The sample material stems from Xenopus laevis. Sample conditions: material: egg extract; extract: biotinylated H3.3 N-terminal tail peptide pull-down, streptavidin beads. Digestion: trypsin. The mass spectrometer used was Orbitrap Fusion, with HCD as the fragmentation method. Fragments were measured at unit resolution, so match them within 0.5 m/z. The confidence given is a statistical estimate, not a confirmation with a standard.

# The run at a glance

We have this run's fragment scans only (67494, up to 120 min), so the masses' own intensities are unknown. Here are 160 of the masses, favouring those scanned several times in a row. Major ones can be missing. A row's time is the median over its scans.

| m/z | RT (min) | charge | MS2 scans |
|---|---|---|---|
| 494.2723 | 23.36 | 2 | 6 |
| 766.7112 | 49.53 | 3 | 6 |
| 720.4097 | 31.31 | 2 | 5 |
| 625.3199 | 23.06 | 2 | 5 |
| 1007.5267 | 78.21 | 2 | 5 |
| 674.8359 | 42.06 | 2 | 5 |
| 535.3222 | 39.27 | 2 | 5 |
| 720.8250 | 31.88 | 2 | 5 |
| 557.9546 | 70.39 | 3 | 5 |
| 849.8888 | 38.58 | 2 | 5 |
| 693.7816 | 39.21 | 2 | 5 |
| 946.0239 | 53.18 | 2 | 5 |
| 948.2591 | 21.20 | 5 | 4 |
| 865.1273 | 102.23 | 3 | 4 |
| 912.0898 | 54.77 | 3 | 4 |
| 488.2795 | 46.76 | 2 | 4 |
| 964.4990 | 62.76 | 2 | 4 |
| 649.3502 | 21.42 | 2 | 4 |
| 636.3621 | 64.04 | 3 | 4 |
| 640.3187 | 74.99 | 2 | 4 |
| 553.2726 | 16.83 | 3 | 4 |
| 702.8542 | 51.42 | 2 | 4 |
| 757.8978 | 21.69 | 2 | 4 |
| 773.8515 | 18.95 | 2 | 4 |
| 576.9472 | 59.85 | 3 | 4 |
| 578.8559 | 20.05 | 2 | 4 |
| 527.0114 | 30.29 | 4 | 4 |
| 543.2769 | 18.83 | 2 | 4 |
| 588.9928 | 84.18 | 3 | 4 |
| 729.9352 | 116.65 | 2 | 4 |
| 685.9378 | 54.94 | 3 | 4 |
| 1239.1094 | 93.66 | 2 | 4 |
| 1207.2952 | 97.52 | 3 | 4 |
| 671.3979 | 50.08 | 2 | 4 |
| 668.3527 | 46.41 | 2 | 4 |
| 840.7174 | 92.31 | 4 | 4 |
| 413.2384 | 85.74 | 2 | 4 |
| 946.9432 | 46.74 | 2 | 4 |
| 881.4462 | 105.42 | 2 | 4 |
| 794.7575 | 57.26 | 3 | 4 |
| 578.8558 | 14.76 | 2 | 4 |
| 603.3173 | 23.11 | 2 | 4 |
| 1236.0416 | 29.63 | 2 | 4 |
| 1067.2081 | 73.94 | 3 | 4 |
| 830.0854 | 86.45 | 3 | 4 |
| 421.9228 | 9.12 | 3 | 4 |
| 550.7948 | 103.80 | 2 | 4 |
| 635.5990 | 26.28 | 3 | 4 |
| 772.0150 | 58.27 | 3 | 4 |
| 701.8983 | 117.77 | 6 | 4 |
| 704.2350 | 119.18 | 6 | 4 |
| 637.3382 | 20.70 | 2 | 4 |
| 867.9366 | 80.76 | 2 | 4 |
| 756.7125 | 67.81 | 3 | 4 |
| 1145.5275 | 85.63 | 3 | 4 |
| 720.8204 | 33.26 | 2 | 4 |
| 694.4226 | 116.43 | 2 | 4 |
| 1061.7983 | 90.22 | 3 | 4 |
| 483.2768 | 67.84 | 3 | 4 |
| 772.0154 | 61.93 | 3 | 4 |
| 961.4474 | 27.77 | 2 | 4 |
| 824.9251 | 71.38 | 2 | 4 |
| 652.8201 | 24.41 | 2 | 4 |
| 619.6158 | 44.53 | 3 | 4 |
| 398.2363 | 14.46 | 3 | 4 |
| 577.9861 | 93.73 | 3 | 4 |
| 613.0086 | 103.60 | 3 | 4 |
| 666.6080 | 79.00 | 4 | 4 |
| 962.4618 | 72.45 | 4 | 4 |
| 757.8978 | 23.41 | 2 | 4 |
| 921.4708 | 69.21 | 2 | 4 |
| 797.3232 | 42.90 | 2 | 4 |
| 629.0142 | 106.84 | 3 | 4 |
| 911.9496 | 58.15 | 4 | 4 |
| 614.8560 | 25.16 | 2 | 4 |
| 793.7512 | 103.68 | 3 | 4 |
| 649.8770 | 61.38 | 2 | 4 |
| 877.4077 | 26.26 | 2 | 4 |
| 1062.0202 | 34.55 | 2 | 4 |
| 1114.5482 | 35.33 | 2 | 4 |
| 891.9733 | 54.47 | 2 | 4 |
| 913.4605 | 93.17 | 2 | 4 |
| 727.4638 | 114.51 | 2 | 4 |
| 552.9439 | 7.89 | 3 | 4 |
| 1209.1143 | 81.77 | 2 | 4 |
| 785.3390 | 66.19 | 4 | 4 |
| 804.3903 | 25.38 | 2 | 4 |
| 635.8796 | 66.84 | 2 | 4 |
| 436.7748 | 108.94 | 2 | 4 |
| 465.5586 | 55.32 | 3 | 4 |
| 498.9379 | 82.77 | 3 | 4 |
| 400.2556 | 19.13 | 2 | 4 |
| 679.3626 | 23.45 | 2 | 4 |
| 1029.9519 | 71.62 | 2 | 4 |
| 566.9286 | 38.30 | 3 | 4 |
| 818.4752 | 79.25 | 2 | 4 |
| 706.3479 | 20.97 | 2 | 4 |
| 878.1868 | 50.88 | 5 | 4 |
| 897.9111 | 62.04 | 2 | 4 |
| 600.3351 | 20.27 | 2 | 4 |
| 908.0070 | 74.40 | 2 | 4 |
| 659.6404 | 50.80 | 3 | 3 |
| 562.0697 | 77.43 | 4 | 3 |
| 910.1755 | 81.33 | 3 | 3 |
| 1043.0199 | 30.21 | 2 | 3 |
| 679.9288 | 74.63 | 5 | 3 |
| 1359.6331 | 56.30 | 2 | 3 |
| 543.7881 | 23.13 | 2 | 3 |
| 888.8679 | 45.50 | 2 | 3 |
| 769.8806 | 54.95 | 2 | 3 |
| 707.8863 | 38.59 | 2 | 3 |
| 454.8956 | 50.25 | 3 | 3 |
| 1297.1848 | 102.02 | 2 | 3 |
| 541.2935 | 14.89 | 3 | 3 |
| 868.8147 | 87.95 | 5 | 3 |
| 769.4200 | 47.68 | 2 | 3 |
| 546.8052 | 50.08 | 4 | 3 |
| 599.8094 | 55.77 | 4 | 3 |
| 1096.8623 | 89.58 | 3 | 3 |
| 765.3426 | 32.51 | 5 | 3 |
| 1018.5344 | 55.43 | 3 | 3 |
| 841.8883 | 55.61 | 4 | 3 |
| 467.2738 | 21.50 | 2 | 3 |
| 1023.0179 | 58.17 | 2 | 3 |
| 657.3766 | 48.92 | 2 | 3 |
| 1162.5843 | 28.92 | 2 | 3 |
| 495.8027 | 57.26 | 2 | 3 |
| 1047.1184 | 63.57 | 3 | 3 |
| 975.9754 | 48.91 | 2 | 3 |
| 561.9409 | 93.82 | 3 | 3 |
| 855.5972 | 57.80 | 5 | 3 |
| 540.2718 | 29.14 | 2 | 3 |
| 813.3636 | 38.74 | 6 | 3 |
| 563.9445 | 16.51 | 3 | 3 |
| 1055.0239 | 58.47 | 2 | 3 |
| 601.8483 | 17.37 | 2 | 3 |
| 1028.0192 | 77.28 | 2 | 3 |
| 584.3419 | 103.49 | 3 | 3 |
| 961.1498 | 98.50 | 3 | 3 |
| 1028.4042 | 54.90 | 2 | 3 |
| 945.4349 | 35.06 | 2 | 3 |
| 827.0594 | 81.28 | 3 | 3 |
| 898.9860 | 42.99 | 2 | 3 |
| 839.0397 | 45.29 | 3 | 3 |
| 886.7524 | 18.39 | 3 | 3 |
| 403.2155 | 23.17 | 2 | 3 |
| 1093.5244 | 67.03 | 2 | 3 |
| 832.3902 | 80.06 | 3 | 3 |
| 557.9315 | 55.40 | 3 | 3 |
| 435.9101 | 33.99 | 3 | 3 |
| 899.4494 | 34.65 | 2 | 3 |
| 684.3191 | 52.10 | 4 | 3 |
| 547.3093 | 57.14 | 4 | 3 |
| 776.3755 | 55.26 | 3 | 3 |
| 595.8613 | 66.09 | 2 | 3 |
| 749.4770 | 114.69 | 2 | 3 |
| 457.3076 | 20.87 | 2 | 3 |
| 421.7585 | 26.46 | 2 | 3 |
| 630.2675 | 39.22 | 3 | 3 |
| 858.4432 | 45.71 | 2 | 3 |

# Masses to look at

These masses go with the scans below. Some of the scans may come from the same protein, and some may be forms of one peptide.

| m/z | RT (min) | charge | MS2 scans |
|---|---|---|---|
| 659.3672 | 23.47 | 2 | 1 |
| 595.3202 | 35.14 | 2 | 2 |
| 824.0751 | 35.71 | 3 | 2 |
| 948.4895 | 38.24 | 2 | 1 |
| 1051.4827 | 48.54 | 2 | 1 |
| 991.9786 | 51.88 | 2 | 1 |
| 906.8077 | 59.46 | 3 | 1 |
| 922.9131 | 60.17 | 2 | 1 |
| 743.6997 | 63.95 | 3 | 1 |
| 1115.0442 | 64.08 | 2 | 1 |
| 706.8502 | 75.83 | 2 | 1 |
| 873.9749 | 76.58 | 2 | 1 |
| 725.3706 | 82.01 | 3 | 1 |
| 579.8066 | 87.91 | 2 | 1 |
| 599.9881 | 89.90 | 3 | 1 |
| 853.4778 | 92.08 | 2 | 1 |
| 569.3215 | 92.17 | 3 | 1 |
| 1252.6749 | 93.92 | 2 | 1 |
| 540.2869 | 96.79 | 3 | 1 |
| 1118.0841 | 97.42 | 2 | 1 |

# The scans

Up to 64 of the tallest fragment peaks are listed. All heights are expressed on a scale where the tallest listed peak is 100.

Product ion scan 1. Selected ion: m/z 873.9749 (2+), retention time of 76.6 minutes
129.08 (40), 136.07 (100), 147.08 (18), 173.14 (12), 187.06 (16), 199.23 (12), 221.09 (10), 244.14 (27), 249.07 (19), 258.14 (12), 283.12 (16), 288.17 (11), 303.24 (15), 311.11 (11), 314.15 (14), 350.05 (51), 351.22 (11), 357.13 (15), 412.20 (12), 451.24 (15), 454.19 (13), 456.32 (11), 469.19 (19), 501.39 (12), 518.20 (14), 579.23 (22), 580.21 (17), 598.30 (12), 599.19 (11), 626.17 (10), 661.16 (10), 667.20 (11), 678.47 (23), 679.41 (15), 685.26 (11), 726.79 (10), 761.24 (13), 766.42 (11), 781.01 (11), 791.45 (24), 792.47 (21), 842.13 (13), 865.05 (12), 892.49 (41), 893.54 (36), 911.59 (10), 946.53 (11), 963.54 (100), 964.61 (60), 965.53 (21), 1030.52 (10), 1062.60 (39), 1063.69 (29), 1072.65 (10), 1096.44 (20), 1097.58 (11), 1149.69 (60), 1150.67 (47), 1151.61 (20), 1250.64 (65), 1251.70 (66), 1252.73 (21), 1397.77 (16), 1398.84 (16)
Fragment ions:
| m/z | ion |
|---|---|
| 147.08 | y1 +K |
| 303.24 | y2 +R |
| 579.23 | y4 +YL |
| 678.47 | y5 +V |
| 791.45 | y6 +I |
| 892.49 | y7 +T |
| 963.54 | y8 +A |
| 1062.60 | y9 +V |
| 1149.69 | y10 +S |
| 1250.64 | y11 +T |
| 1397.77 | y12 +F |
| 781.01 | y13++ +Y |
| 187.06 | b2 +AD |
| 350.05 | b3 +Y |
| 598.30 | b5 +FT |
| 685.26 | b6 +S |
| 129.08 | y1-H2O |
| 946.53 | y8-NH3 |
| 667.20 | b6-H2O |
| 469.19 | a4 |
| 865.05 | precursor-H2O++ |
| 136.07 | immonium Y |
| 351.22 | b3 M+1 |
| 964.61 | y8 M+1 |
| 1063.69 | y9 M+1 |
| 1150.67 | y10 M+1 |
| 1398.84 | y12 M+1 |
Best hit: ADYFTSVATIVYLRK
Match probability: 99%

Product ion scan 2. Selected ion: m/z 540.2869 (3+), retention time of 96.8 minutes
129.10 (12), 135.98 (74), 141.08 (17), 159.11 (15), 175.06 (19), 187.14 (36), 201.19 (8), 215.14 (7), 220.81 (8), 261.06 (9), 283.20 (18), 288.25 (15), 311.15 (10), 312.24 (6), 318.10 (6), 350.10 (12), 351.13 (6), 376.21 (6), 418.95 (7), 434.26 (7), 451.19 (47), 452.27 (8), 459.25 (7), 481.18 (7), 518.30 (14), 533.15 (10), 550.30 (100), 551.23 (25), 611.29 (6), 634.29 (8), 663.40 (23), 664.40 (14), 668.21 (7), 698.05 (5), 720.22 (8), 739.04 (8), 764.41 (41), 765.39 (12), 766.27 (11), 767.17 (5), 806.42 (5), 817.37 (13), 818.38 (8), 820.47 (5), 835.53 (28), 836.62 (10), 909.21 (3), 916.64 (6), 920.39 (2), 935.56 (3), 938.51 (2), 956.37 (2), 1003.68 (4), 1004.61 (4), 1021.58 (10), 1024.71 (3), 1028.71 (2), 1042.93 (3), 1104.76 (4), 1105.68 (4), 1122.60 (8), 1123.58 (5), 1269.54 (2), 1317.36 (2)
Relative to scan 1, the neutral mass is about 128.10 Da lighter. The peaks in common include that scan's b2 and b3. Shifted by that mass: that scan's y2 to 175.06 (y1 here), y4 to 451.19 (y3 here), y5 to 550.30 (y4 here), y6 to 663.40 (y5 here), y7 to 764.41 (y6 here).
Fragment ions:
| m/z | ion |
|---|---|
| 175.06 | y1 +R |
| 288.25 | y2 +L |
| 451.19 | y3 +Y |
| 550.30 | y4 +V |
| 663.40 | y5 +I |
| 764.41 | y6 +T |
| 835.53 | y7 +A |
| 1021.58 | y9 +SV |
| 1122.60 | y10 +T |
| 187.14 | b2 +AD |
| 350.10 | b3 +Y |
| 956.37 | b9 |
| 434.26 | y3-NH3 |
| 159.11 | a2 |
| 135.98 | immonium Y |
| 452.27 | y3 M+1 |
| 551.23 | y4 M+1 |
| 765.39 | y6 M+1 |
| 836.62 | y7 M+1 |
| 1123.58 | y10 M+1 |
Best hit: ADYFTSVATIVYLR
Match probability: 99%

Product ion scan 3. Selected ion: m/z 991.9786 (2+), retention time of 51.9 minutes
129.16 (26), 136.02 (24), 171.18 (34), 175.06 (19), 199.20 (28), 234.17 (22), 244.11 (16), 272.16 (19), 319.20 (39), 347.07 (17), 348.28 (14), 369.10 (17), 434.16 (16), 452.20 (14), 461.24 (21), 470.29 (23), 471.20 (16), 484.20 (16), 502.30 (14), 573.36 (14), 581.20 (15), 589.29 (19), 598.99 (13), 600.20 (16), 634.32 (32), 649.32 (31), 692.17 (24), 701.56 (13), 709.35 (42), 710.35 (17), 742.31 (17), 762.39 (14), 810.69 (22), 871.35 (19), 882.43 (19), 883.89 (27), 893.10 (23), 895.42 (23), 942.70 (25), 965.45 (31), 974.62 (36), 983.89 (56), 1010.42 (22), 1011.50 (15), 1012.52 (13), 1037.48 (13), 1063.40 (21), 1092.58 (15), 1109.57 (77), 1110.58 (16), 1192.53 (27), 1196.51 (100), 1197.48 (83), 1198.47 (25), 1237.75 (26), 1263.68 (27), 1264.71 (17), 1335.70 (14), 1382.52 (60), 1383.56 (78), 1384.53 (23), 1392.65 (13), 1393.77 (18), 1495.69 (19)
Fragment ions:
| m/z | ion |
|---|---|
| 175.06 | y1 +R |
| 319.20 | y3 +GS |
| 434.16 | y4 +D |
| 581.20 | y5 +F |
| 709.35 | y6 +K |
| 895.42 | y8 +AD |
| 1010.42 | y9 +D |
| 1196.51 | y11 +GE |
| 598.99 | y11++ |
| 1382.52 | y12 +W |
| 1495.69 | y13 +L |
| 893.10 | y16++ +STT |
| 942.70 | y17++ +V |
| 199.20 | b2 +VV |
| 244.11 | y2-H2O |
| 470.29 | b5-H2O |
| 171.18 | a2 |
| 573.36 | a6 |
| 983.89 | precursor-NH3++ |
| 710.35 | y6 M+1 |
| 1011.50 | y9 M+1 |
| 1197.48 | y11 M+1 |
Best hit: VVSTTLWGEDADKFDGSR
Match probability: 99%

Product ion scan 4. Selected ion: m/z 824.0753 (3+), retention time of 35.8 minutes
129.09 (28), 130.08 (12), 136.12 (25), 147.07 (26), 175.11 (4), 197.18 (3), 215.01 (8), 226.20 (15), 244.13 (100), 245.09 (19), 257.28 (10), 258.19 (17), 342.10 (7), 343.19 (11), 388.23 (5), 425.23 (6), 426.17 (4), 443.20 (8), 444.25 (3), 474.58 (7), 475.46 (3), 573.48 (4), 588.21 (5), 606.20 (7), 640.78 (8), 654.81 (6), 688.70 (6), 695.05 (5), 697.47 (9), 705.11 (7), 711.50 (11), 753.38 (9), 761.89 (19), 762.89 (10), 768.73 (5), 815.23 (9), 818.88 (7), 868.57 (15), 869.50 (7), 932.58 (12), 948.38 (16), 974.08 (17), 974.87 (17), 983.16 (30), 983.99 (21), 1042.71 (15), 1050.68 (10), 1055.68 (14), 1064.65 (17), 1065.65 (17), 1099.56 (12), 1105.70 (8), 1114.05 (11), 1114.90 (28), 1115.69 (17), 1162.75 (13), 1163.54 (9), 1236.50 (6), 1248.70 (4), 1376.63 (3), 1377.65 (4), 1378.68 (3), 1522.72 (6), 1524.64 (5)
Fragment ions: nothing assigned
Best hit: no reliable match

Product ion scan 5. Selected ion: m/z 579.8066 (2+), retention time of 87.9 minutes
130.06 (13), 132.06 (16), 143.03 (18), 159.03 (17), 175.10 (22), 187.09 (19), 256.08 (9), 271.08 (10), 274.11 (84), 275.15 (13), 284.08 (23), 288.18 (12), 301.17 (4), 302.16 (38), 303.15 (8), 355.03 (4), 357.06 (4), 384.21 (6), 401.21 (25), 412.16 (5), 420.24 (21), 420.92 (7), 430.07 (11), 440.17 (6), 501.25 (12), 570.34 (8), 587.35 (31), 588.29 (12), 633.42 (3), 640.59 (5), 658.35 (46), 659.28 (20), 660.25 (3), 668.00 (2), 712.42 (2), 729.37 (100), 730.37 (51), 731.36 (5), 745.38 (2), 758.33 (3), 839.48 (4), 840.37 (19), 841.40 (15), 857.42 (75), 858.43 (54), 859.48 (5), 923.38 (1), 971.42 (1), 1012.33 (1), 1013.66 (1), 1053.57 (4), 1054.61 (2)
Fragment ions:
| m/z | ion |
|---|---|
| 175.10 | y1 +R |
| 288.18 | y2 +L |
| 401.21 | y3 +L |
| 587.35 | y4 +W |
| 658.35 | y5 +A |
| 729.37 | y6 +A |
| 857.42 | y7 +Q |
| 302.16 | b2 +DW |
| 430.07 | b3 +Q |
| 501.25 | b4 +A |
| 758.33 | b6 +AW |
| 271.08 | y2-NH3 |
| 384.21 | y3-NH3 |
| 570.34 | y4-NH3 |
| 712.42 | y6-NH3 |
| 839.48 | y7-H2O |
| 840.37 | y7-NH3 |
| 284.08 | b2-H2O |
| 412.16 | b3-H2O |
| 274.11 | a2 |
| 159.03 | immonium W |
| 588.29 | y4 M+1 |
| 659.28 | y5 M+1 |
| 730.37 | y6 M+1 |
Best hit: DWQAAWLLR
Match probability: 99%

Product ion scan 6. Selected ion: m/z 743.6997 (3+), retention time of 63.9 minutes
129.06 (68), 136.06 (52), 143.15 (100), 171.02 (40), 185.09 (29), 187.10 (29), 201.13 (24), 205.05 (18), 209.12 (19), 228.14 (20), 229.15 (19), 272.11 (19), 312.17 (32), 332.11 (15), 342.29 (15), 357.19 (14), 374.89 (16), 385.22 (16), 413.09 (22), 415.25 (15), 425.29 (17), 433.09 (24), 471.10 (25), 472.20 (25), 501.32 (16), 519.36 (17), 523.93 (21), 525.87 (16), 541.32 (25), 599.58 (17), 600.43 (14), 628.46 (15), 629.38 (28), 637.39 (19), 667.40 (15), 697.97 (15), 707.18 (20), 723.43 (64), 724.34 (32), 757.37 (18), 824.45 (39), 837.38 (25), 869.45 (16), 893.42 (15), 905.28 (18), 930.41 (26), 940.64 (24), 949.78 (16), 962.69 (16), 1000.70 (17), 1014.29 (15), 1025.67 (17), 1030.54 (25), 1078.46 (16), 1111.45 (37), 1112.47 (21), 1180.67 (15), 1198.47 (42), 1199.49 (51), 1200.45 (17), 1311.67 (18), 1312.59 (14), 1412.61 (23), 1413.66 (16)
Fragment ions:
| m/z | ion |
|---|---|
| 312.17 | y2 +HR |
| 425.29 | y3 +I |
| 723.43 | y6 +PSN |
| 824.45 | y7 +T |
| 1111.45 | y10 +GDD |
| 1198.47 | y11 +S |
| 599.58 | y11++ |
| 1311.67 | y12 +L |
| 1412.61 | y13 +T |
| 707.18 | y13++ |
| 757.37 | y14++ +T |
| 171.02 | b2 +AV |
| 272.11 | b3 +T |
| 697.97 | y13-H2O++ |
| 357.19 | b4-H2O |
| 143.15 | a2 |
| 724.34 | y6 M+1 |
| 1112.47 | y10 M+1 |
| 1312.59 | y12 M+1 |
| 1413.66 | y13 M+1 |
Best hit: AVTCIDLTTLSGDDTPSNIHR
Match probability: 99%

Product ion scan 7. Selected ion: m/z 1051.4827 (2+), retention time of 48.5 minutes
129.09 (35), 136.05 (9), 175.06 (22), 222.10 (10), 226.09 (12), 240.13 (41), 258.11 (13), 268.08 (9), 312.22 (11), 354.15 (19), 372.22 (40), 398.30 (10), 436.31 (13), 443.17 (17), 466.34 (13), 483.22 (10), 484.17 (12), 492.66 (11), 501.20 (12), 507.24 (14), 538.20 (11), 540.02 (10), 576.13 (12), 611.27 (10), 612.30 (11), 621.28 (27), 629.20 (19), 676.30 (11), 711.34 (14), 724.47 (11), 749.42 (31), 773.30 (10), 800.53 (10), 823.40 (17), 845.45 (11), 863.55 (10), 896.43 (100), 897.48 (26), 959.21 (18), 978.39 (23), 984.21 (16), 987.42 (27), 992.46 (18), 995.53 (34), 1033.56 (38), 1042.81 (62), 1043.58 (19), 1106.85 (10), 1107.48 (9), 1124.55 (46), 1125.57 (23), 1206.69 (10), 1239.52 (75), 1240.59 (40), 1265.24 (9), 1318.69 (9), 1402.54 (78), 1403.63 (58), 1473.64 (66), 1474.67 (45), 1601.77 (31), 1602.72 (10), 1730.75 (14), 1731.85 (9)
Fragment ions:
| m/z | ion |
|---|---|
| 175.06 | y1 +R |
| 436.31 | y3 +NF |
| 507.24 | y4 +A |
| 621.28 | y5 +N |
| 749.42 | y6 +Q |
| 896.43 | y7 +F |
| 995.53 | y8 +V |
| 1124.55 | y9 +E |
| 1239.52 | y10 +D |
| 1402.54 | y11 +Y |
| 1473.64 | y12 +A |
| 1601.77 | y13 +Q |
| 1730.75 | y14 +E |
| 987.42 | y16++ +KN |
| 258.11 | b2 +EK |
| 372.22 | b3 +N |
| 501.20 | b4 +E |
| 629.20 | b5 +Q |
| 863.55 | b7 +AY |
| 978.39 | b8 +D |
| 1107.48 | b9 +E |
| 240.13 | b2-H2O |
| 354.15 | b3-H2O |
| 483.22 | b4-H2O |
| 484.17 | b4-NH3 |
| 611.27 | b5-H2O |
| 612.30 | b5-NH3 |
| 845.45 | b7-H2O |
| 1042.81 | precursor-H2O++ |
| 136.05 | immonium Y |
| 897.48 | y7 M+1 |
| 1125.57 | y9 M+1 |
| 1240.59 | y10 M+1 |
| 1403.63 | y11 M+1 |
| 1474.67 | y12 M+1 |
| 1602.72 | y13 M+1 |
| 1731.85 | y14 M+1 |
Best hit: EKNEQAYDEVFQNANFR
Match probability: 99%

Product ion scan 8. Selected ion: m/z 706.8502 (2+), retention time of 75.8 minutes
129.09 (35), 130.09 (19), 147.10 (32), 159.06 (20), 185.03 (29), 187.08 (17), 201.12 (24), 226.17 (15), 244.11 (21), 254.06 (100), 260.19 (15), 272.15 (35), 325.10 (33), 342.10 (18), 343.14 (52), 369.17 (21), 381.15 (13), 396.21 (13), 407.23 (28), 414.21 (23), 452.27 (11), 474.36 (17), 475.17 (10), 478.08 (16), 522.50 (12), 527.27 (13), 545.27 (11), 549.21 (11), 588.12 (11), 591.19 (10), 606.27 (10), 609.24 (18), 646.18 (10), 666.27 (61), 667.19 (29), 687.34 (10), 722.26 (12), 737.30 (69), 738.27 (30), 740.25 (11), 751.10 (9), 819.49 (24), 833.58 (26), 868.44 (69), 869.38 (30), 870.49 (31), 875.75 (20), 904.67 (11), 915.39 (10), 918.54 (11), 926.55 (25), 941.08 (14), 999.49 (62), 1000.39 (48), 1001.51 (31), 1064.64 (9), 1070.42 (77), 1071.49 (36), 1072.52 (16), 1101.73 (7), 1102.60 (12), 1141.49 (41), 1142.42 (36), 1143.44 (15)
Fragment ions:
| m/z | ion |
|---|---|
| 147.10 | y1 +K |
| 260.19 | y2 +I |
| 407.23 | y3 +F |
| 609.24 | y5 +SD |
| 666.27 | y6 +G |
| 737.30 | y7 +A |
| 369.17 | y7++ |
| 868.44 | y8 +M |
| 999.49 | y9 +M |
| 1070.42 | y10 +A |
| 1141.49 | y11 +A |
| 159.06 | b2 +AS |
| 272.15 | b3 +L |
| 343.14 | b4 +A |
| 414.21 | b5 +A |
| 545.27 | b6 +M |
| 129.09 | y1-H2O |
| 254.06 | b3-H2O |
| 325.10 | b4-H2O |
| 396.21 | b5-H2O |
| 527.27 | b6-H2O |
| 244.11 | a3 |
| 667.19 | y6 M+1 |
| 738.27 | y7 M+1 |
| 869.38 | y8 M+1 |
| 1000.39 | y9 M+1 |
| 1071.49 | y10 M+1 |
| 1142.42 | y11 M+1 |
Best hit: ASLAAMMAGSDFIK
Match probability: 99%

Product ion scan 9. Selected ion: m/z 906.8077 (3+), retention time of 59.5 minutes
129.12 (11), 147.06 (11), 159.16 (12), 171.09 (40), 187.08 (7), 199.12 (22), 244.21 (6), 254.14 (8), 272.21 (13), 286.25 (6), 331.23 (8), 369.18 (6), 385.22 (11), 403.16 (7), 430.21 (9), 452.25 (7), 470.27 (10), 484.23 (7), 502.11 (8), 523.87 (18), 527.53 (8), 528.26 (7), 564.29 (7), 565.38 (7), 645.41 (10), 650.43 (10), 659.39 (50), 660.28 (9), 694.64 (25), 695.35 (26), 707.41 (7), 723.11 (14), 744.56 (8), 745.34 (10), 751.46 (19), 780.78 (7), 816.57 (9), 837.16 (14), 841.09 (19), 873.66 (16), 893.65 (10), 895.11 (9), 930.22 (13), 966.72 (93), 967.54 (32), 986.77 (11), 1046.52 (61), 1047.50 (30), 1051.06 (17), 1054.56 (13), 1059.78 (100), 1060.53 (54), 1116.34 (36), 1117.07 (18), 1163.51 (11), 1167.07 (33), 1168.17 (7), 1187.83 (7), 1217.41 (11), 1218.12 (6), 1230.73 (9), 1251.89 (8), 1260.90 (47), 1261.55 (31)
Relative to scan 3, this peptide measures about 735.46 Da heavier. Shared peaks include scan 3's b2. Moved by the same mass, divided by the ion's charge: that scan's y3 to 1054.56 (y10 here), y11++ to 966.72 (y18++ here), y16++ to 1260.90 (y23++ here).
Fragment ions:
| m/z | ion |
|---|---|
| 147.06 | y1 +K |
| 331.23 | y3 +AI |
| 430.21 | y4 +V |
| 1054.56 | y10 |
| 723.11 | y13++ +KFD |
| 780.78 | y14++ +D |
| 873.66 | y16++ +DA |
| 966.72 | y18++ +GE |
| 1059.78 | y19++ +W |
| 1116.34 | y20++ +L |
| 744.56 | y20+++ |
| 1167.07 | y21++ +T |
| 1217.41 | y22++ +T |
| 1260.90 | y23++ +S |
| 841.09 | y23+++ |
| 199.12 | b2 +VV |
| 286.25 | b3 +S |
| 129.12 | y1-H2O |
| 893.65 | y8-NH3 |
| 369.18 | b4-H2O |
| 470.27 | b5-H2O |
| 171.09 | a2 |
| 159.16 | immonium W |
Best hit: VVSTTLWGEDADKFDGSRQPVVAIK
Match probability: 99%

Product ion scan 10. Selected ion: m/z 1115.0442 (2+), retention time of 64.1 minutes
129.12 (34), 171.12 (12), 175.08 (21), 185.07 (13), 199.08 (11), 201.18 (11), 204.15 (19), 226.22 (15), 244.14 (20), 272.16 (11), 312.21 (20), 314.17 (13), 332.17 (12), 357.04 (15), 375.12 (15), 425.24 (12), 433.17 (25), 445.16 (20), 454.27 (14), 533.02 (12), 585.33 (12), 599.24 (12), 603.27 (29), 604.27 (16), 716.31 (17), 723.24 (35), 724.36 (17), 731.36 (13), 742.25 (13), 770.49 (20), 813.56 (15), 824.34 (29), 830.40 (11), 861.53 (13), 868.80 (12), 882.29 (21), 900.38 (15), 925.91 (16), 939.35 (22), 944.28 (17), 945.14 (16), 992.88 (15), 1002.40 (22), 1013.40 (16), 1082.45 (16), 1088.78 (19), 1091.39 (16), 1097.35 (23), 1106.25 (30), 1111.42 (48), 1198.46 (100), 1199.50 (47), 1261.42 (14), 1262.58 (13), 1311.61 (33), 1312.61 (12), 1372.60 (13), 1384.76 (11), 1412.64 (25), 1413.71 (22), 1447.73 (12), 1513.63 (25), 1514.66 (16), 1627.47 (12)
The same neutral mass as scan 6, in a different charge state and at about the same time. Recurring here: scan 6's y2, y3, y6, y7, y10, y11, y12 and y13.
Fragment ions:
| m/z | ion |
|---|---|
| 175.08 | y1 +R |
| 312.21 | y2 +H |
| 425.24 | y3 +I |
| 723.24 | y6 +PSN |
| 824.34 | y7 +T |
| 939.35 | y8 +D |
| 1111.42 | y10 +GD |
| 1198.46 | y11 +S |
| 1311.61 | y12 +L |
| 1412.64 | y13 +T |
| 1513.63 | y14 +T |
| 171.12 | b2 +AV |
| 272.16 | b3 +T |
| 375.12 | b4 +C |
| 603.27 | b6 +ID |
| 716.31 | b7 +L |
| 357.04 | b4-H2O |
| 900.38 | b9-H2O |
| 1013.40 | b10-H2O |
| 244.14 | a3 |
| 1106.25 | precursor-H2O++ |
| 724.36 | y6 M+1 |
| 1199.50 | y11 M+1 |
| 1312.61 | y12 M+1 |
| 1413.71 | y13 M+1 |
| 1514.66 | y14 M+1 |
Best hit: AVTCIDLTTLSGDDTPSNIHR
Match probability: 99%

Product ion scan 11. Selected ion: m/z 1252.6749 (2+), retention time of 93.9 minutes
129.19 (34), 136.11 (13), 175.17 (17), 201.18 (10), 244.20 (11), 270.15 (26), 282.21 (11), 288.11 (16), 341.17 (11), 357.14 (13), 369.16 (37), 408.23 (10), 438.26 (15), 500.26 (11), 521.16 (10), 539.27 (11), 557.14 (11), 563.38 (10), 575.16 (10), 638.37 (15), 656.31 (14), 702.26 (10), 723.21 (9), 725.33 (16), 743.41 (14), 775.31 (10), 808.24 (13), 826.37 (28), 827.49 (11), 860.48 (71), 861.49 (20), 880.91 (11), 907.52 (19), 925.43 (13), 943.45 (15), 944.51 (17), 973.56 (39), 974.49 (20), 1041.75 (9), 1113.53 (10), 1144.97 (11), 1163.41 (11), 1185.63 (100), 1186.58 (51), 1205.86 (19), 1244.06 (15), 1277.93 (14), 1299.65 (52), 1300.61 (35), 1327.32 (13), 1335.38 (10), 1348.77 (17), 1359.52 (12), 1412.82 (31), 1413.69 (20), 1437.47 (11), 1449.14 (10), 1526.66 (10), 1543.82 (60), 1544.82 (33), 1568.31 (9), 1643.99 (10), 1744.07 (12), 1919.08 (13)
Fragment ions:
| m/z | ion |
|---|---|
| 175.17 | y1 +R |
| 563.38 | y4 +FKL |
| 860.48 | y7 +PEA |
| 973.56 | y8 +I |
| 1185.63 | y10 +PD |
| 1299.65 | y11 +N |
| 1412.82 | y12 +I |
| 1543.82 | y13 +M |
| 1744.07 | y15 +TV |
| 201.18 | b2 +SL |
| 500.26 | b5 +SVL |
| 369.16 | b4-H2O |
| 656.31 | b7-H2O |
| 743.41 | b8-H2O |
| 943.45 | b10-H2O |
| 944.51 | b10-NH3 |
| 270.15 | b3-H2O or y2-H2O |
| 288.11 | b3 or y2 |
| 861.49 | y7 M+1 |
| 974.49 | y8 M+1 |
| 1186.58 | y10 M+1 |
| 1300.61 | y11 M+1 |
| 1413.69 | y12 M+1 |
| 1544.82 | y13 M+1 |
Best hit: SLSVLSSSTVMINPDIPEAFKLR
Match probability: 98%

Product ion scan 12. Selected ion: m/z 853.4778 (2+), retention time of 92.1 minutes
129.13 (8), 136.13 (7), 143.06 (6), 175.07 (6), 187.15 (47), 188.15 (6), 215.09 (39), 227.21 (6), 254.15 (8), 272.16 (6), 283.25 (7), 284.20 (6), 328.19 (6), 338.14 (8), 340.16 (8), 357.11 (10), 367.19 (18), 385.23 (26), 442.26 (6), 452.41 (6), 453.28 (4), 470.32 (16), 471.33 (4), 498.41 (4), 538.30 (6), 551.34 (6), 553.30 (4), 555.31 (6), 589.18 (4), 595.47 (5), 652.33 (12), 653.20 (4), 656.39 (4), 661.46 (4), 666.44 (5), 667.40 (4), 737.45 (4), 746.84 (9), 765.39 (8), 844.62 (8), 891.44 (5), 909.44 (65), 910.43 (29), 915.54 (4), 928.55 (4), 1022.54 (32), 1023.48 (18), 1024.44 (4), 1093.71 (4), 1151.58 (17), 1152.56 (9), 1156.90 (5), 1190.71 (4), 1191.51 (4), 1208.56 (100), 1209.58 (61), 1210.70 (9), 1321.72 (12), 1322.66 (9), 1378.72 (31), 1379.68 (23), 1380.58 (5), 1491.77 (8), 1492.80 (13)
Fragment ions:
| m/z | ion |
|---|---|
| 175.07 | y1 +R |
| 338.14 | y2 +Y |
| 551.34 | y4 +NV |
| 652.33 | y5 +T |
| 765.39 | y6 +L |
| 909.44 | y8 +GS |
| 1022.54 | y9 +L |
| 1151.58 | y10 +E |
| 1208.56 | y11 +G |
| 1321.72 | y12 +I |
| 661.46 | y12++ |
| 1378.72 | y13 +G |
| 1491.77 | y14 +L |
| 746.84 | y14++ |
| 215.09 | b2 +TI |
| 328.19 | b3 +L |
| 385.23 | b4 +G |
| 498.41 | b5 +I |
| 555.31 | b6 +G |
| 891.44 | y8-H2O |
| 1190.71 | y11-H2O |
| 737.45 | y14-H2O++ |
| 367.19 | b4-H2O |
| 538.30 | b6-NH3 |
| 666.44 | b7-H2O |
| 187.15 | a2 |
| 357.11 | a4 |
| 470.32 | a5 |
| 656.39 | a7 |
| 844.62 | precursor-H2O++ |
| 136.13 | immonium Y |
| 653.20 | y5 M+1 |
| 910.43 | y8 M+1 |
| 1023.48 | y9 M+1 |
| 1152.56 | y10 M+1 |
| 1209.58 | y11 M+1 |
| 1322.66 | y12 M+1 |
| 1379.68 | y13 M+1 |
Best hit: TILGIGELGSLTNVYR
Match probability: 99%

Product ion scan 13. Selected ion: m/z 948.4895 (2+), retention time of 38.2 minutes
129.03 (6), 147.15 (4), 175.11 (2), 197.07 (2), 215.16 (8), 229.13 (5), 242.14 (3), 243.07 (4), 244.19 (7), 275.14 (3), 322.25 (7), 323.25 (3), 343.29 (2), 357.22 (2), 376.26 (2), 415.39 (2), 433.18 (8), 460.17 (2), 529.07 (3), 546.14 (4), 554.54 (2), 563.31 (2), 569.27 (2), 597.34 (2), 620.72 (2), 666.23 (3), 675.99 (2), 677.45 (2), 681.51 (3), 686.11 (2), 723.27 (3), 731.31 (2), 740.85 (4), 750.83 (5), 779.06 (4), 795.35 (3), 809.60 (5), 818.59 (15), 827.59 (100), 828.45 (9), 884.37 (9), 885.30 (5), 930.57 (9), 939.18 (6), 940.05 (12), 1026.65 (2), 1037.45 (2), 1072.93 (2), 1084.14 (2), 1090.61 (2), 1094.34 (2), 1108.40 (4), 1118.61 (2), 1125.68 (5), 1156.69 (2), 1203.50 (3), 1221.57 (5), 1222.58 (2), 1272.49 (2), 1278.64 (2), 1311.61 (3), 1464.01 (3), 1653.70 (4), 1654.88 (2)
Fragment ions:
| m/z | ion |
|---|---|
| 147.15 | y1 +K |
| 275.14 | y2 +Q |
| 376.26 | y3 +T |
| 433.18 | y4 +G |
| 546.14 | y5 +I |
| 1125.68 | y10 |
| 563.31 | y10++ |
| 1311.61 | y12 +GE |
| 779.06 | y15++ +GST |
| 1653.70 | y16 +P |
| 827.59 | y16++ |
| 884.37 | y17++ +I |
| 243.07 | b2 +EI |
| 1037.45 | b10 |
| 129.03 | y1-H2O |
| 818.59 | y16-H2O++ |
| 322.25 | b3-H2O |
| 215.16 | a2 |
| 1654.88 | y16 M+1 |
Best hit: EIPGSTGEHEVTLIGTQK
Match probability: 99%

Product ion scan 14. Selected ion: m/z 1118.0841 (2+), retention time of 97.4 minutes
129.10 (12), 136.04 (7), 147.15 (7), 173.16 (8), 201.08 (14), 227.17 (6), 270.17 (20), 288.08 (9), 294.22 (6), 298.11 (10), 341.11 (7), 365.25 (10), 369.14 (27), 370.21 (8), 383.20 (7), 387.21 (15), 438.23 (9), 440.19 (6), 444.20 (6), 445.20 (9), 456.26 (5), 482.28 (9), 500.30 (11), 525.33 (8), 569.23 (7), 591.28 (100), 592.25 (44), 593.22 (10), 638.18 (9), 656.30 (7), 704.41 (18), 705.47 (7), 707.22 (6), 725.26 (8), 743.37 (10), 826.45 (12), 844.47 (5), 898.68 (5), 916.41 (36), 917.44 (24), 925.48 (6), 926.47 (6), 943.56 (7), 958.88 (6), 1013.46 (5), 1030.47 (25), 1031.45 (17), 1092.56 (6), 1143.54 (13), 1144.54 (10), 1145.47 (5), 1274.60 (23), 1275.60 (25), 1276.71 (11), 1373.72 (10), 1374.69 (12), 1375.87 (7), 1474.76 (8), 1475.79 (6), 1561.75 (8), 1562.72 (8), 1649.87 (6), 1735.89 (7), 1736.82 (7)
Against scan 11, the neutral mass is about 269.18 Da lighter. Shared peaks include that scan's b2 and b5. Shifted by that mass: that scan's y4 to 294.22 (y2 here), y7 to 591.28 (y5 here), y8 to 704.41 (y6 here), y10 to 916.41 (y8 here), y11 to 1030.47 (y9 here).
Fragment ions:
| m/z | ion |
|---|---|
| 147.15 | y1 +K |
| 294.22 | y2 +F |
| 365.25 | y3 +A |
| 591.28 | y5 +PE |
| 704.41 | y6 +I |
| 916.41 | y8 +PD |
| 1030.47 | y9 +N |
| 1143.54 | y10 +I |
| 1274.60 | y11 +M |
| 638.18 | y11++ |
| 1373.72 | y12 +V |
| 1474.76 | y13 +T |
| 1561.75 | y14 +S |
| 1735.89 | y16 +SS |
| 201.08 | b2 +SL |
| 288.08 | b3 +S |
| 387.21 | b4 +V |
| 500.30 | b5 +L |
| 1092.56 | b11 |
| 129.10 | y1-H2O |
| 1013.46 | y9-NH3 |
| 270.17 | b3-H2O |
| 369.14 | b4-H2O |
| 482.28 | b5-H2O |
| 569.23 | b6-H2O |
| 656.30 | b7-H2O |
| 743.37 | b8-H2O |
| 844.47 | b9-H2O |
| 943.56 | b10-H2O |
| 173.16 | a2 |
| 370.21 | b4-H2O M+1 |
| 592.25 | y5 M+1 |
| 705.47 | y6 M+1 |
| 917.44 | y8 M+1 |
| 1031.45 | y9 M+1 |
| 1144.54 | y10 M+1 |
| 1475.79 | y13 M+1 |
| 1562.72 | y14 M+1 |
| 1736.82 | y16 M+1 |
Best hit: SLSVLSSSTVMINPDIPEAFK
Match probability: 99%

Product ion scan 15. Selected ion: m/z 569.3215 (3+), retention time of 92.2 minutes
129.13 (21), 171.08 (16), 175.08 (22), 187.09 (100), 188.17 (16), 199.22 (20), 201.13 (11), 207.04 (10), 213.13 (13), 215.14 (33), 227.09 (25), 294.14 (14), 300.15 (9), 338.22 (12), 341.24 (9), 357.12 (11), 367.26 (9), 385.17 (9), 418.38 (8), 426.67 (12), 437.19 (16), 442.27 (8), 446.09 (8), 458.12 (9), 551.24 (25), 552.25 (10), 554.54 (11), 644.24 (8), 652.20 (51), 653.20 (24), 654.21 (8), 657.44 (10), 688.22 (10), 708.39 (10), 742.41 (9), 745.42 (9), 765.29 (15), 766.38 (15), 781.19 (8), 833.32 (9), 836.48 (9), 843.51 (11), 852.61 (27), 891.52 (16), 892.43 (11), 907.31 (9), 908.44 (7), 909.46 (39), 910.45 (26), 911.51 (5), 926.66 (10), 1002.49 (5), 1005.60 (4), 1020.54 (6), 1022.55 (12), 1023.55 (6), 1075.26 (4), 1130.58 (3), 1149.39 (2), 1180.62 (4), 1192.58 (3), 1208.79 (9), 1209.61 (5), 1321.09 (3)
The same neutral mass as scan 12, in a different charge state and at about the same time. The peaks in common include that scan's b4, y1, y2, y4, y5, y6, y8 and y9.
Fragment ions:
| m/z | ion |
|---|---|
| 175.08 | y1 +R |
| 338.22 | y2 +Y |
| 437.19 | y3 +V |
| 551.24 | y4 +N |
| 652.20 | y5 +T |
| 765.29 | y6 +L |
| 426.67 | y7++ +S |
| 909.46 | y8 +G |
| 1022.55 | y9 +L |
| 215.14 | b2 +TI |
| 385.17 | b4 +LG |
| 766.38 | b15++ |
| 1005.60 | y9-NH3 |
| 367.26 | b4-H2O |
| 836.48 | b9-H2O |
| 187.09 | a2 |
| 300.15 | a3 |
| 552.25 | y4 M+1 |
| 653.20 | y5 M+1 |
| 910.45 | y8 M+1 |
| 1023.55 | y9 M+1 |
Best hit: TILGIGELGSLTNVYR
Match probability: 99%

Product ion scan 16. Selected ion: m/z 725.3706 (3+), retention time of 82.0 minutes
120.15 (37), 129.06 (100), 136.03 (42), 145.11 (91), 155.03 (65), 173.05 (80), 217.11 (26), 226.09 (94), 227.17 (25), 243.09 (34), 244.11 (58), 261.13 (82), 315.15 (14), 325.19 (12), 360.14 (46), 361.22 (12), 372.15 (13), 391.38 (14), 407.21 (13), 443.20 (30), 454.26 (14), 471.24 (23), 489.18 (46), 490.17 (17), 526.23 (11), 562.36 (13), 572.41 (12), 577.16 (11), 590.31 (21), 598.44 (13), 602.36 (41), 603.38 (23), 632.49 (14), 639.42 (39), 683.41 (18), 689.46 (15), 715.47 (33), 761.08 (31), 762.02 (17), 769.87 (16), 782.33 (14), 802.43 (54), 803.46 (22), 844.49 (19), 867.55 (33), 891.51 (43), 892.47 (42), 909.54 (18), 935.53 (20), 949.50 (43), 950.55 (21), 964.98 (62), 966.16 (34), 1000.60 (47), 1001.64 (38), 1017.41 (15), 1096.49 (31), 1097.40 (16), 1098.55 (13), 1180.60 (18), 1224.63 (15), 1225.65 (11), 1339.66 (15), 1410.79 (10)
Fragment ions:
| m/z | ion |
|---|---|
| 261.13 | y2 +NK |
| 360.14 | y3 +V |
| 489.18 | y4 +E |
| 602.36 | y5 +I |
| 715.47 | y6 +I |
| 802.43 | y7 +S |
| 949.50 | y8 +F |
| 1096.49 | y9 +F |
| 1224.63 | y10 +K |
| 1339.66 | y11 +D |
| 1410.79 | y12 +A |
| 769.87 | y13++ +Q |
| 891.51 | y15++ +NE |
| 964.98 | y16++ +F |
| 1000.60 | y17++ +A |
| 173.05 | b2 +AT |
| 244.11 | b3 +A |
| 129.06 | y1-H2O |
| 243.09 | y2-H2O |
| 155.03 | b2-H2O |
| 226.09 | b3-H2O |
| 145.11 | a2 |
| 471.24 | y4-H2O or y12+++ |
| 120.15 | immonium F |
| 361.22 | y3 M+1 |
| 490.17 | y4 M+1 |
| 803.46 | y7 M+1 |
| 950.55 | y8 M+1 |
| 1097.40 | y9 M+1 |
| 1225.65 | y10 M+1 |
Best hit: ATAFNEQADKFFSIIEVNK isolated at M+2
Match probability: 99%

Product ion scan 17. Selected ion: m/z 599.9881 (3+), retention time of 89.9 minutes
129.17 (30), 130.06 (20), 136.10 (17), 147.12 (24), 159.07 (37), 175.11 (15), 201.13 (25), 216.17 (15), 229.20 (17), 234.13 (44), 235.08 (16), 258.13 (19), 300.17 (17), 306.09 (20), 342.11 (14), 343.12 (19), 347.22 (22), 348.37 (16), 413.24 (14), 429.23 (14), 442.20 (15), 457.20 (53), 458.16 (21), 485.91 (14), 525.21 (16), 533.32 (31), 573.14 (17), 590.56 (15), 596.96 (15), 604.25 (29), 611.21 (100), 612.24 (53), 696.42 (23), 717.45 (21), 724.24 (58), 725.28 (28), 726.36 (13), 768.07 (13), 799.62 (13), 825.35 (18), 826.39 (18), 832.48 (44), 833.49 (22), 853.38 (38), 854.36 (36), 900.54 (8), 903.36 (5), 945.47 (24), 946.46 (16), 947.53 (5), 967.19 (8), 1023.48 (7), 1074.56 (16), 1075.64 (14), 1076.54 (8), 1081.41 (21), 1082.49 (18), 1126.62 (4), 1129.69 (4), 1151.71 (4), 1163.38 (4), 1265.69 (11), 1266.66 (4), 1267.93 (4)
Fragment ions:
| m/z | ion |
|---|---|
| 147.12 | y1 +K |
| 234.13 | y2 +S |
| 347.22 | y3 +I |
| 533.32 | y4 +W |
| 604.25 | y5 +A |
| 717.45 | y6 +L |
| 832.48 | y7 +D |
| 945.47 | y8 +L |
| 1074.56 | y9 +E |
| 343.12 | b3 +[Acetyl]-SGR |
| 457.20 | b4 +N |
| 229.20 | b4++ |
| 611.21 | b6 +PG |
| 306.09 | b6++ |
| 724.24 | b7 +I |
| 853.38 | b8 +E |
| 1081.41 | b10 +LD |
| 1265.69 | b12 +LA |
| 129.17 | y1-H2O |
| 216.17 | y2-H2O |
| 429.23 | a4 |
| 159.07 | immonium W |
| 458.16 | b4 M+1 |
| 612.24 | b6 M+1 |
| 725.28 | b7 M+1 |
| 833.49 | y7 M+1 |
| 946.46 | y8 M+1 |
| 1075.64 | y9 M+1 |
| 1082.49 | b10 M+1 |
| 1266.66 | b12 M+1 |
Best hit: [Acetyl]-SGRNPGIELDLAWISK
Match probability: 99%

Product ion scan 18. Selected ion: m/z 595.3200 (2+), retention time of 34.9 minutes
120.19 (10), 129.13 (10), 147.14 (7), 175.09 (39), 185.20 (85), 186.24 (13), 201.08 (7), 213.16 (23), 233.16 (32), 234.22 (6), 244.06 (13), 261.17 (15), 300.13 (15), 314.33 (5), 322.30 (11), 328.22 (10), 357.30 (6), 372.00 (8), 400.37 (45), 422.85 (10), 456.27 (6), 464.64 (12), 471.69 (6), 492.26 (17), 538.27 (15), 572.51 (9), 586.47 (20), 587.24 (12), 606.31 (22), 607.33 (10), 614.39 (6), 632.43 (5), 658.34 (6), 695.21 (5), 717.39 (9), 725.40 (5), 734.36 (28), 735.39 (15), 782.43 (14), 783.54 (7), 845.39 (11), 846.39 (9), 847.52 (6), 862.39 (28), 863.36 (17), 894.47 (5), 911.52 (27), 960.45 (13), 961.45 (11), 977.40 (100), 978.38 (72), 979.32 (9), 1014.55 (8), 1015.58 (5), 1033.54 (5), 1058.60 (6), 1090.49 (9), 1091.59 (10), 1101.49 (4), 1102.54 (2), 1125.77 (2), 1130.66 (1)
Fragment ions:
| m/z | ion |
|---|---|
| 175.09 | y1 +R |
| 322.30 | y2 +F |
| 492.26 | y4 +GL |
| 606.31 | y5 +N |
| 734.36 | y6 +Q |
| 862.39 | y7 +Q |
| 977.40 | y8 +D |
| 1090.49 | y9 +I |
| 213.16 | b2 +VI |
| 328.22 | b3 +D |
| 456.27 | b4 +Q |
| 717.39 | y6-NH3 |
| 845.39 | y7-NH3 |
| 960.45 | y8-NH3 |
| 185.20 | a2 |
| 300.13 | a3 |
| 586.47 | precursor-H2O++ |
| 120.19 | immonium F |
| 607.33 | y5 M+1 |
| 735.39 | y6 M+1 |
| 863.36 | y7 M+1 |
| 978.38 | y8 M+1 |
Best hit: VIDQQNGLFR
Match probability: 99%

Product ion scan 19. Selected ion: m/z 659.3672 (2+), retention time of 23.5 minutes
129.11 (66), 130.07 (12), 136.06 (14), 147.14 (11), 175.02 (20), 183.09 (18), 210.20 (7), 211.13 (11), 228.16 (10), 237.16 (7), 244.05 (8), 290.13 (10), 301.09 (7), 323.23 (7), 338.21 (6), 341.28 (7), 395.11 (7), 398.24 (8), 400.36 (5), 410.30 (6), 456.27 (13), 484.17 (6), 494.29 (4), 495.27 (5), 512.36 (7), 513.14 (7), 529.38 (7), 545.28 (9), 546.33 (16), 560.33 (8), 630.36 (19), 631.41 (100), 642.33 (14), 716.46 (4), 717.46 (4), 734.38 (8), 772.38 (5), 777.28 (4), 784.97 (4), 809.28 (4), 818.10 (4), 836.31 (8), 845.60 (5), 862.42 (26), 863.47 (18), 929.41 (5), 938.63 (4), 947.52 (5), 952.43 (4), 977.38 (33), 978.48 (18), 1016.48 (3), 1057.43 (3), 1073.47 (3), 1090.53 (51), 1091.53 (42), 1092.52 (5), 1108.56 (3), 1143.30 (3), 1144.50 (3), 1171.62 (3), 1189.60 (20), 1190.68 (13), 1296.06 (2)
Compared with scan 18, the neutral mass is about 128.09 Da heavier. The peaks in common include that scan's y1, y6, y7, y8 and y9. Moved by the same mass: that scan's b2 to 341.28 (b3 here), b3 to 456.27 (b4 here).
Fragment ions:
| m/z | ion |
|---|---|
| 175.02 | y1 +R |
| 734.38 | y6 |
| 862.42 | y7 +Q |
| 977.38 | y8 +D |
| 1090.53 | y9 +I |
| 1189.60 | y10 +V |
| 228.16 | b2 +KV |
| 341.28 | b3 +I |
| 456.27 | b4 +D |
| 1073.47 | y9-NH3 |
| 1171.62 | y10-H2O |
| 210.20 | b2-H2O |
| 211.13 | b2-NH3 |
| 323.23 | b3-H2O |
| 863.47 | y7 M+1 |
| 1091.53 | y9 M+1 |
| 1190.68 | y10 M+1 |
Best hit: KVIDQQNGLFR
Match probability: 99%

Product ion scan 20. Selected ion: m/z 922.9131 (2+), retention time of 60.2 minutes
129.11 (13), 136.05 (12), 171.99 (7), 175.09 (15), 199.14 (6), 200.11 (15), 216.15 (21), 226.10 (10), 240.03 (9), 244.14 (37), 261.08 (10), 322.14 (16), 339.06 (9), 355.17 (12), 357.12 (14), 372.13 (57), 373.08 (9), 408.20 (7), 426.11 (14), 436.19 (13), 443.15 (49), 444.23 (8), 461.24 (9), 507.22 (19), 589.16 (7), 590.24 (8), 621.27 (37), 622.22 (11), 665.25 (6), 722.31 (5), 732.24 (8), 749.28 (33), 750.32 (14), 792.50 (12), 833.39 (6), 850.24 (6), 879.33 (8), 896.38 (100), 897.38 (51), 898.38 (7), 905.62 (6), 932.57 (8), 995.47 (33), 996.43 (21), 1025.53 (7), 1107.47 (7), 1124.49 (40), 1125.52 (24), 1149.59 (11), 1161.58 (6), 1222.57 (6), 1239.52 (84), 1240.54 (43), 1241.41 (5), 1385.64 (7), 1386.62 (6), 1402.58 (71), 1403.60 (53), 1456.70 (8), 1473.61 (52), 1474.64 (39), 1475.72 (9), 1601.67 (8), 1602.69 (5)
Relative to scan 7, this peptide measures about 257.14 Da lighter. Shared peaks include scan 7's y6, y7, y8, y9, y10, y11, y12 and y13. Moved by the same mass: that scan's b4 to 244.14 (b2 here), b5 to 372.13 (b3 here), b9 to 850.24 (b7 here).
Fragment ions:
| m/z | ion |
|---|---|
| 175.09 | y1 +R |
| 322.14 | y2 +F |
| 436.19 | y3 +N |
| 507.22 | y4 +A |
| 621.27 | y5 +N |
| 749.28 | y6 +Q |
| 896.38 | y7 +F |
| 995.47 | y8 +V |
| 1124.49 | y9 +E |
| 1239.52 | y10 +D |
| 1402.58 | y11 +Y |
| 1473.61 | y12 +A |
| 1601.67 | y13 +Q |
| 244.14 | b2 +NE |
| 372.13 | b3 +Q |
| 443.15 | b4 +A |
| 850.24 | b7 +YDE |
| 732.24 | y6-NH3 |
| 879.33 | y7-NH3 |
| 1107.47 | y9-NH3 |
| 1222.57 | y10-NH3 |
| 1385.64 | y11-NH3 |
| 1456.70 | y12-NH3 |
| 792.50 | y13-H2O++ |
| 226.10 | b2-H2O |
| 355.17 | b3-NH3 |
| 426.11 | b4-NH3 |
| 589.16 | b5-NH3 |
| 833.39 | b7-NH3 |
| 216.15 | a2 |
| 136.05 | immonium Y |
| 373.08 | b3 M+1 |
| 444.23 | b4 M+1 |
| 622.22 | y5 M+1 |
| 750.32 | y6 M+1 |
| 897.38 | y7 M+1 |
| 996.43 | y8 M+1 |
| 1125.52 | y9 M+1 |
| 1240.54 | y10 M+1 |
| 1386.62 | y11-NH3 M+1 |
| 1403.60 | y11 M+1 |
| 1474.64 | y12 M+1 |
| 1602.69 | y13 M+1 |
Best hit: NEQAYDEVFQNANFR
Match probability: 99%

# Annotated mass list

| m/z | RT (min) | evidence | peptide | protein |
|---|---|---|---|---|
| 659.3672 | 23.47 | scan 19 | KVIDQQNGLFR | rpa1 |
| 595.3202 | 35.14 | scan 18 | VIDQQNGLFR | rpa1 |
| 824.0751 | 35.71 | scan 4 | unassigned | - |
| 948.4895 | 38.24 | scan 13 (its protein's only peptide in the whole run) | EIPGSTGEHEVTLIGTQK | Tudor domain-containing protein (A0A974CAK0) (rests on one peptide) |
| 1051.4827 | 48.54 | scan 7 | EKNEQAYDEVFQNANFR | rpa1 |
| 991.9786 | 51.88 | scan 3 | VVSTTLWGEDADKFDGSR | rpa1 |
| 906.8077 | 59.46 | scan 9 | VVSTTLWGEDADKFDGSRQPVVAIK | rpa1 |
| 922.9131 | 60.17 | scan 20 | NEQAYDEVFQNANFR | rpa1 |
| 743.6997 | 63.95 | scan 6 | AVTCIDLTTLSGDDTPSNIHR | dera.S |
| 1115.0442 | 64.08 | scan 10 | AVTCIDLTTLSGDDTPSNIHR | dera.S |
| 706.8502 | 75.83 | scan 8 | ASLAAMMAGSDFIK | dera.S |
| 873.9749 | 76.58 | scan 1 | ADYFTSVATIVYLRK | rpa1 |
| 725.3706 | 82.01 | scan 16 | ATAFNEQADKFFSIIEVNK isolated at M+2 | rpa1 |
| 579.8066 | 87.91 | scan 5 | DWQAAWLLR | dera.S |
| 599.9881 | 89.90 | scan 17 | [Acetyl]-SGRNPGIELDLAWISK | dera.S |
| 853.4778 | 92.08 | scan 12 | TILGIGELGSLTNVYR | dera.S |
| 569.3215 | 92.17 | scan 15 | TILGIGELGSLTNVYR | dera.S |
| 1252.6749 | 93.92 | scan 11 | SLSVLSSSTVMINPDIPEAFKLR | rpa1 |
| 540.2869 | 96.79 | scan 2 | ADYFTSVATIVYLR | rpa1 |
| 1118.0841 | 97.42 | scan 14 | SLSVLSSSTVMINPDIPEAFK | rpa1 |

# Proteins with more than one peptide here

- Scans 1, 2, 3, 7, 9, 11, 14, 16, 18, 19 and 20: 11 peptides of Replication protein A 70 kDa DNA-binding subunit (rpa1, Q01588). These scans cover residues 226-244, 346-370, 381-403, 450-464, 480-490 and 543-559 of its 609 residues.
- Scans 5, 6, 8, 10, 12, 15 and 17: 5 peptides of Deoxyribose-phosphate aldolase (dera.S, Q5M957). These scans cover residues 2-17, 41-70 and 189-218 of its 318 residues.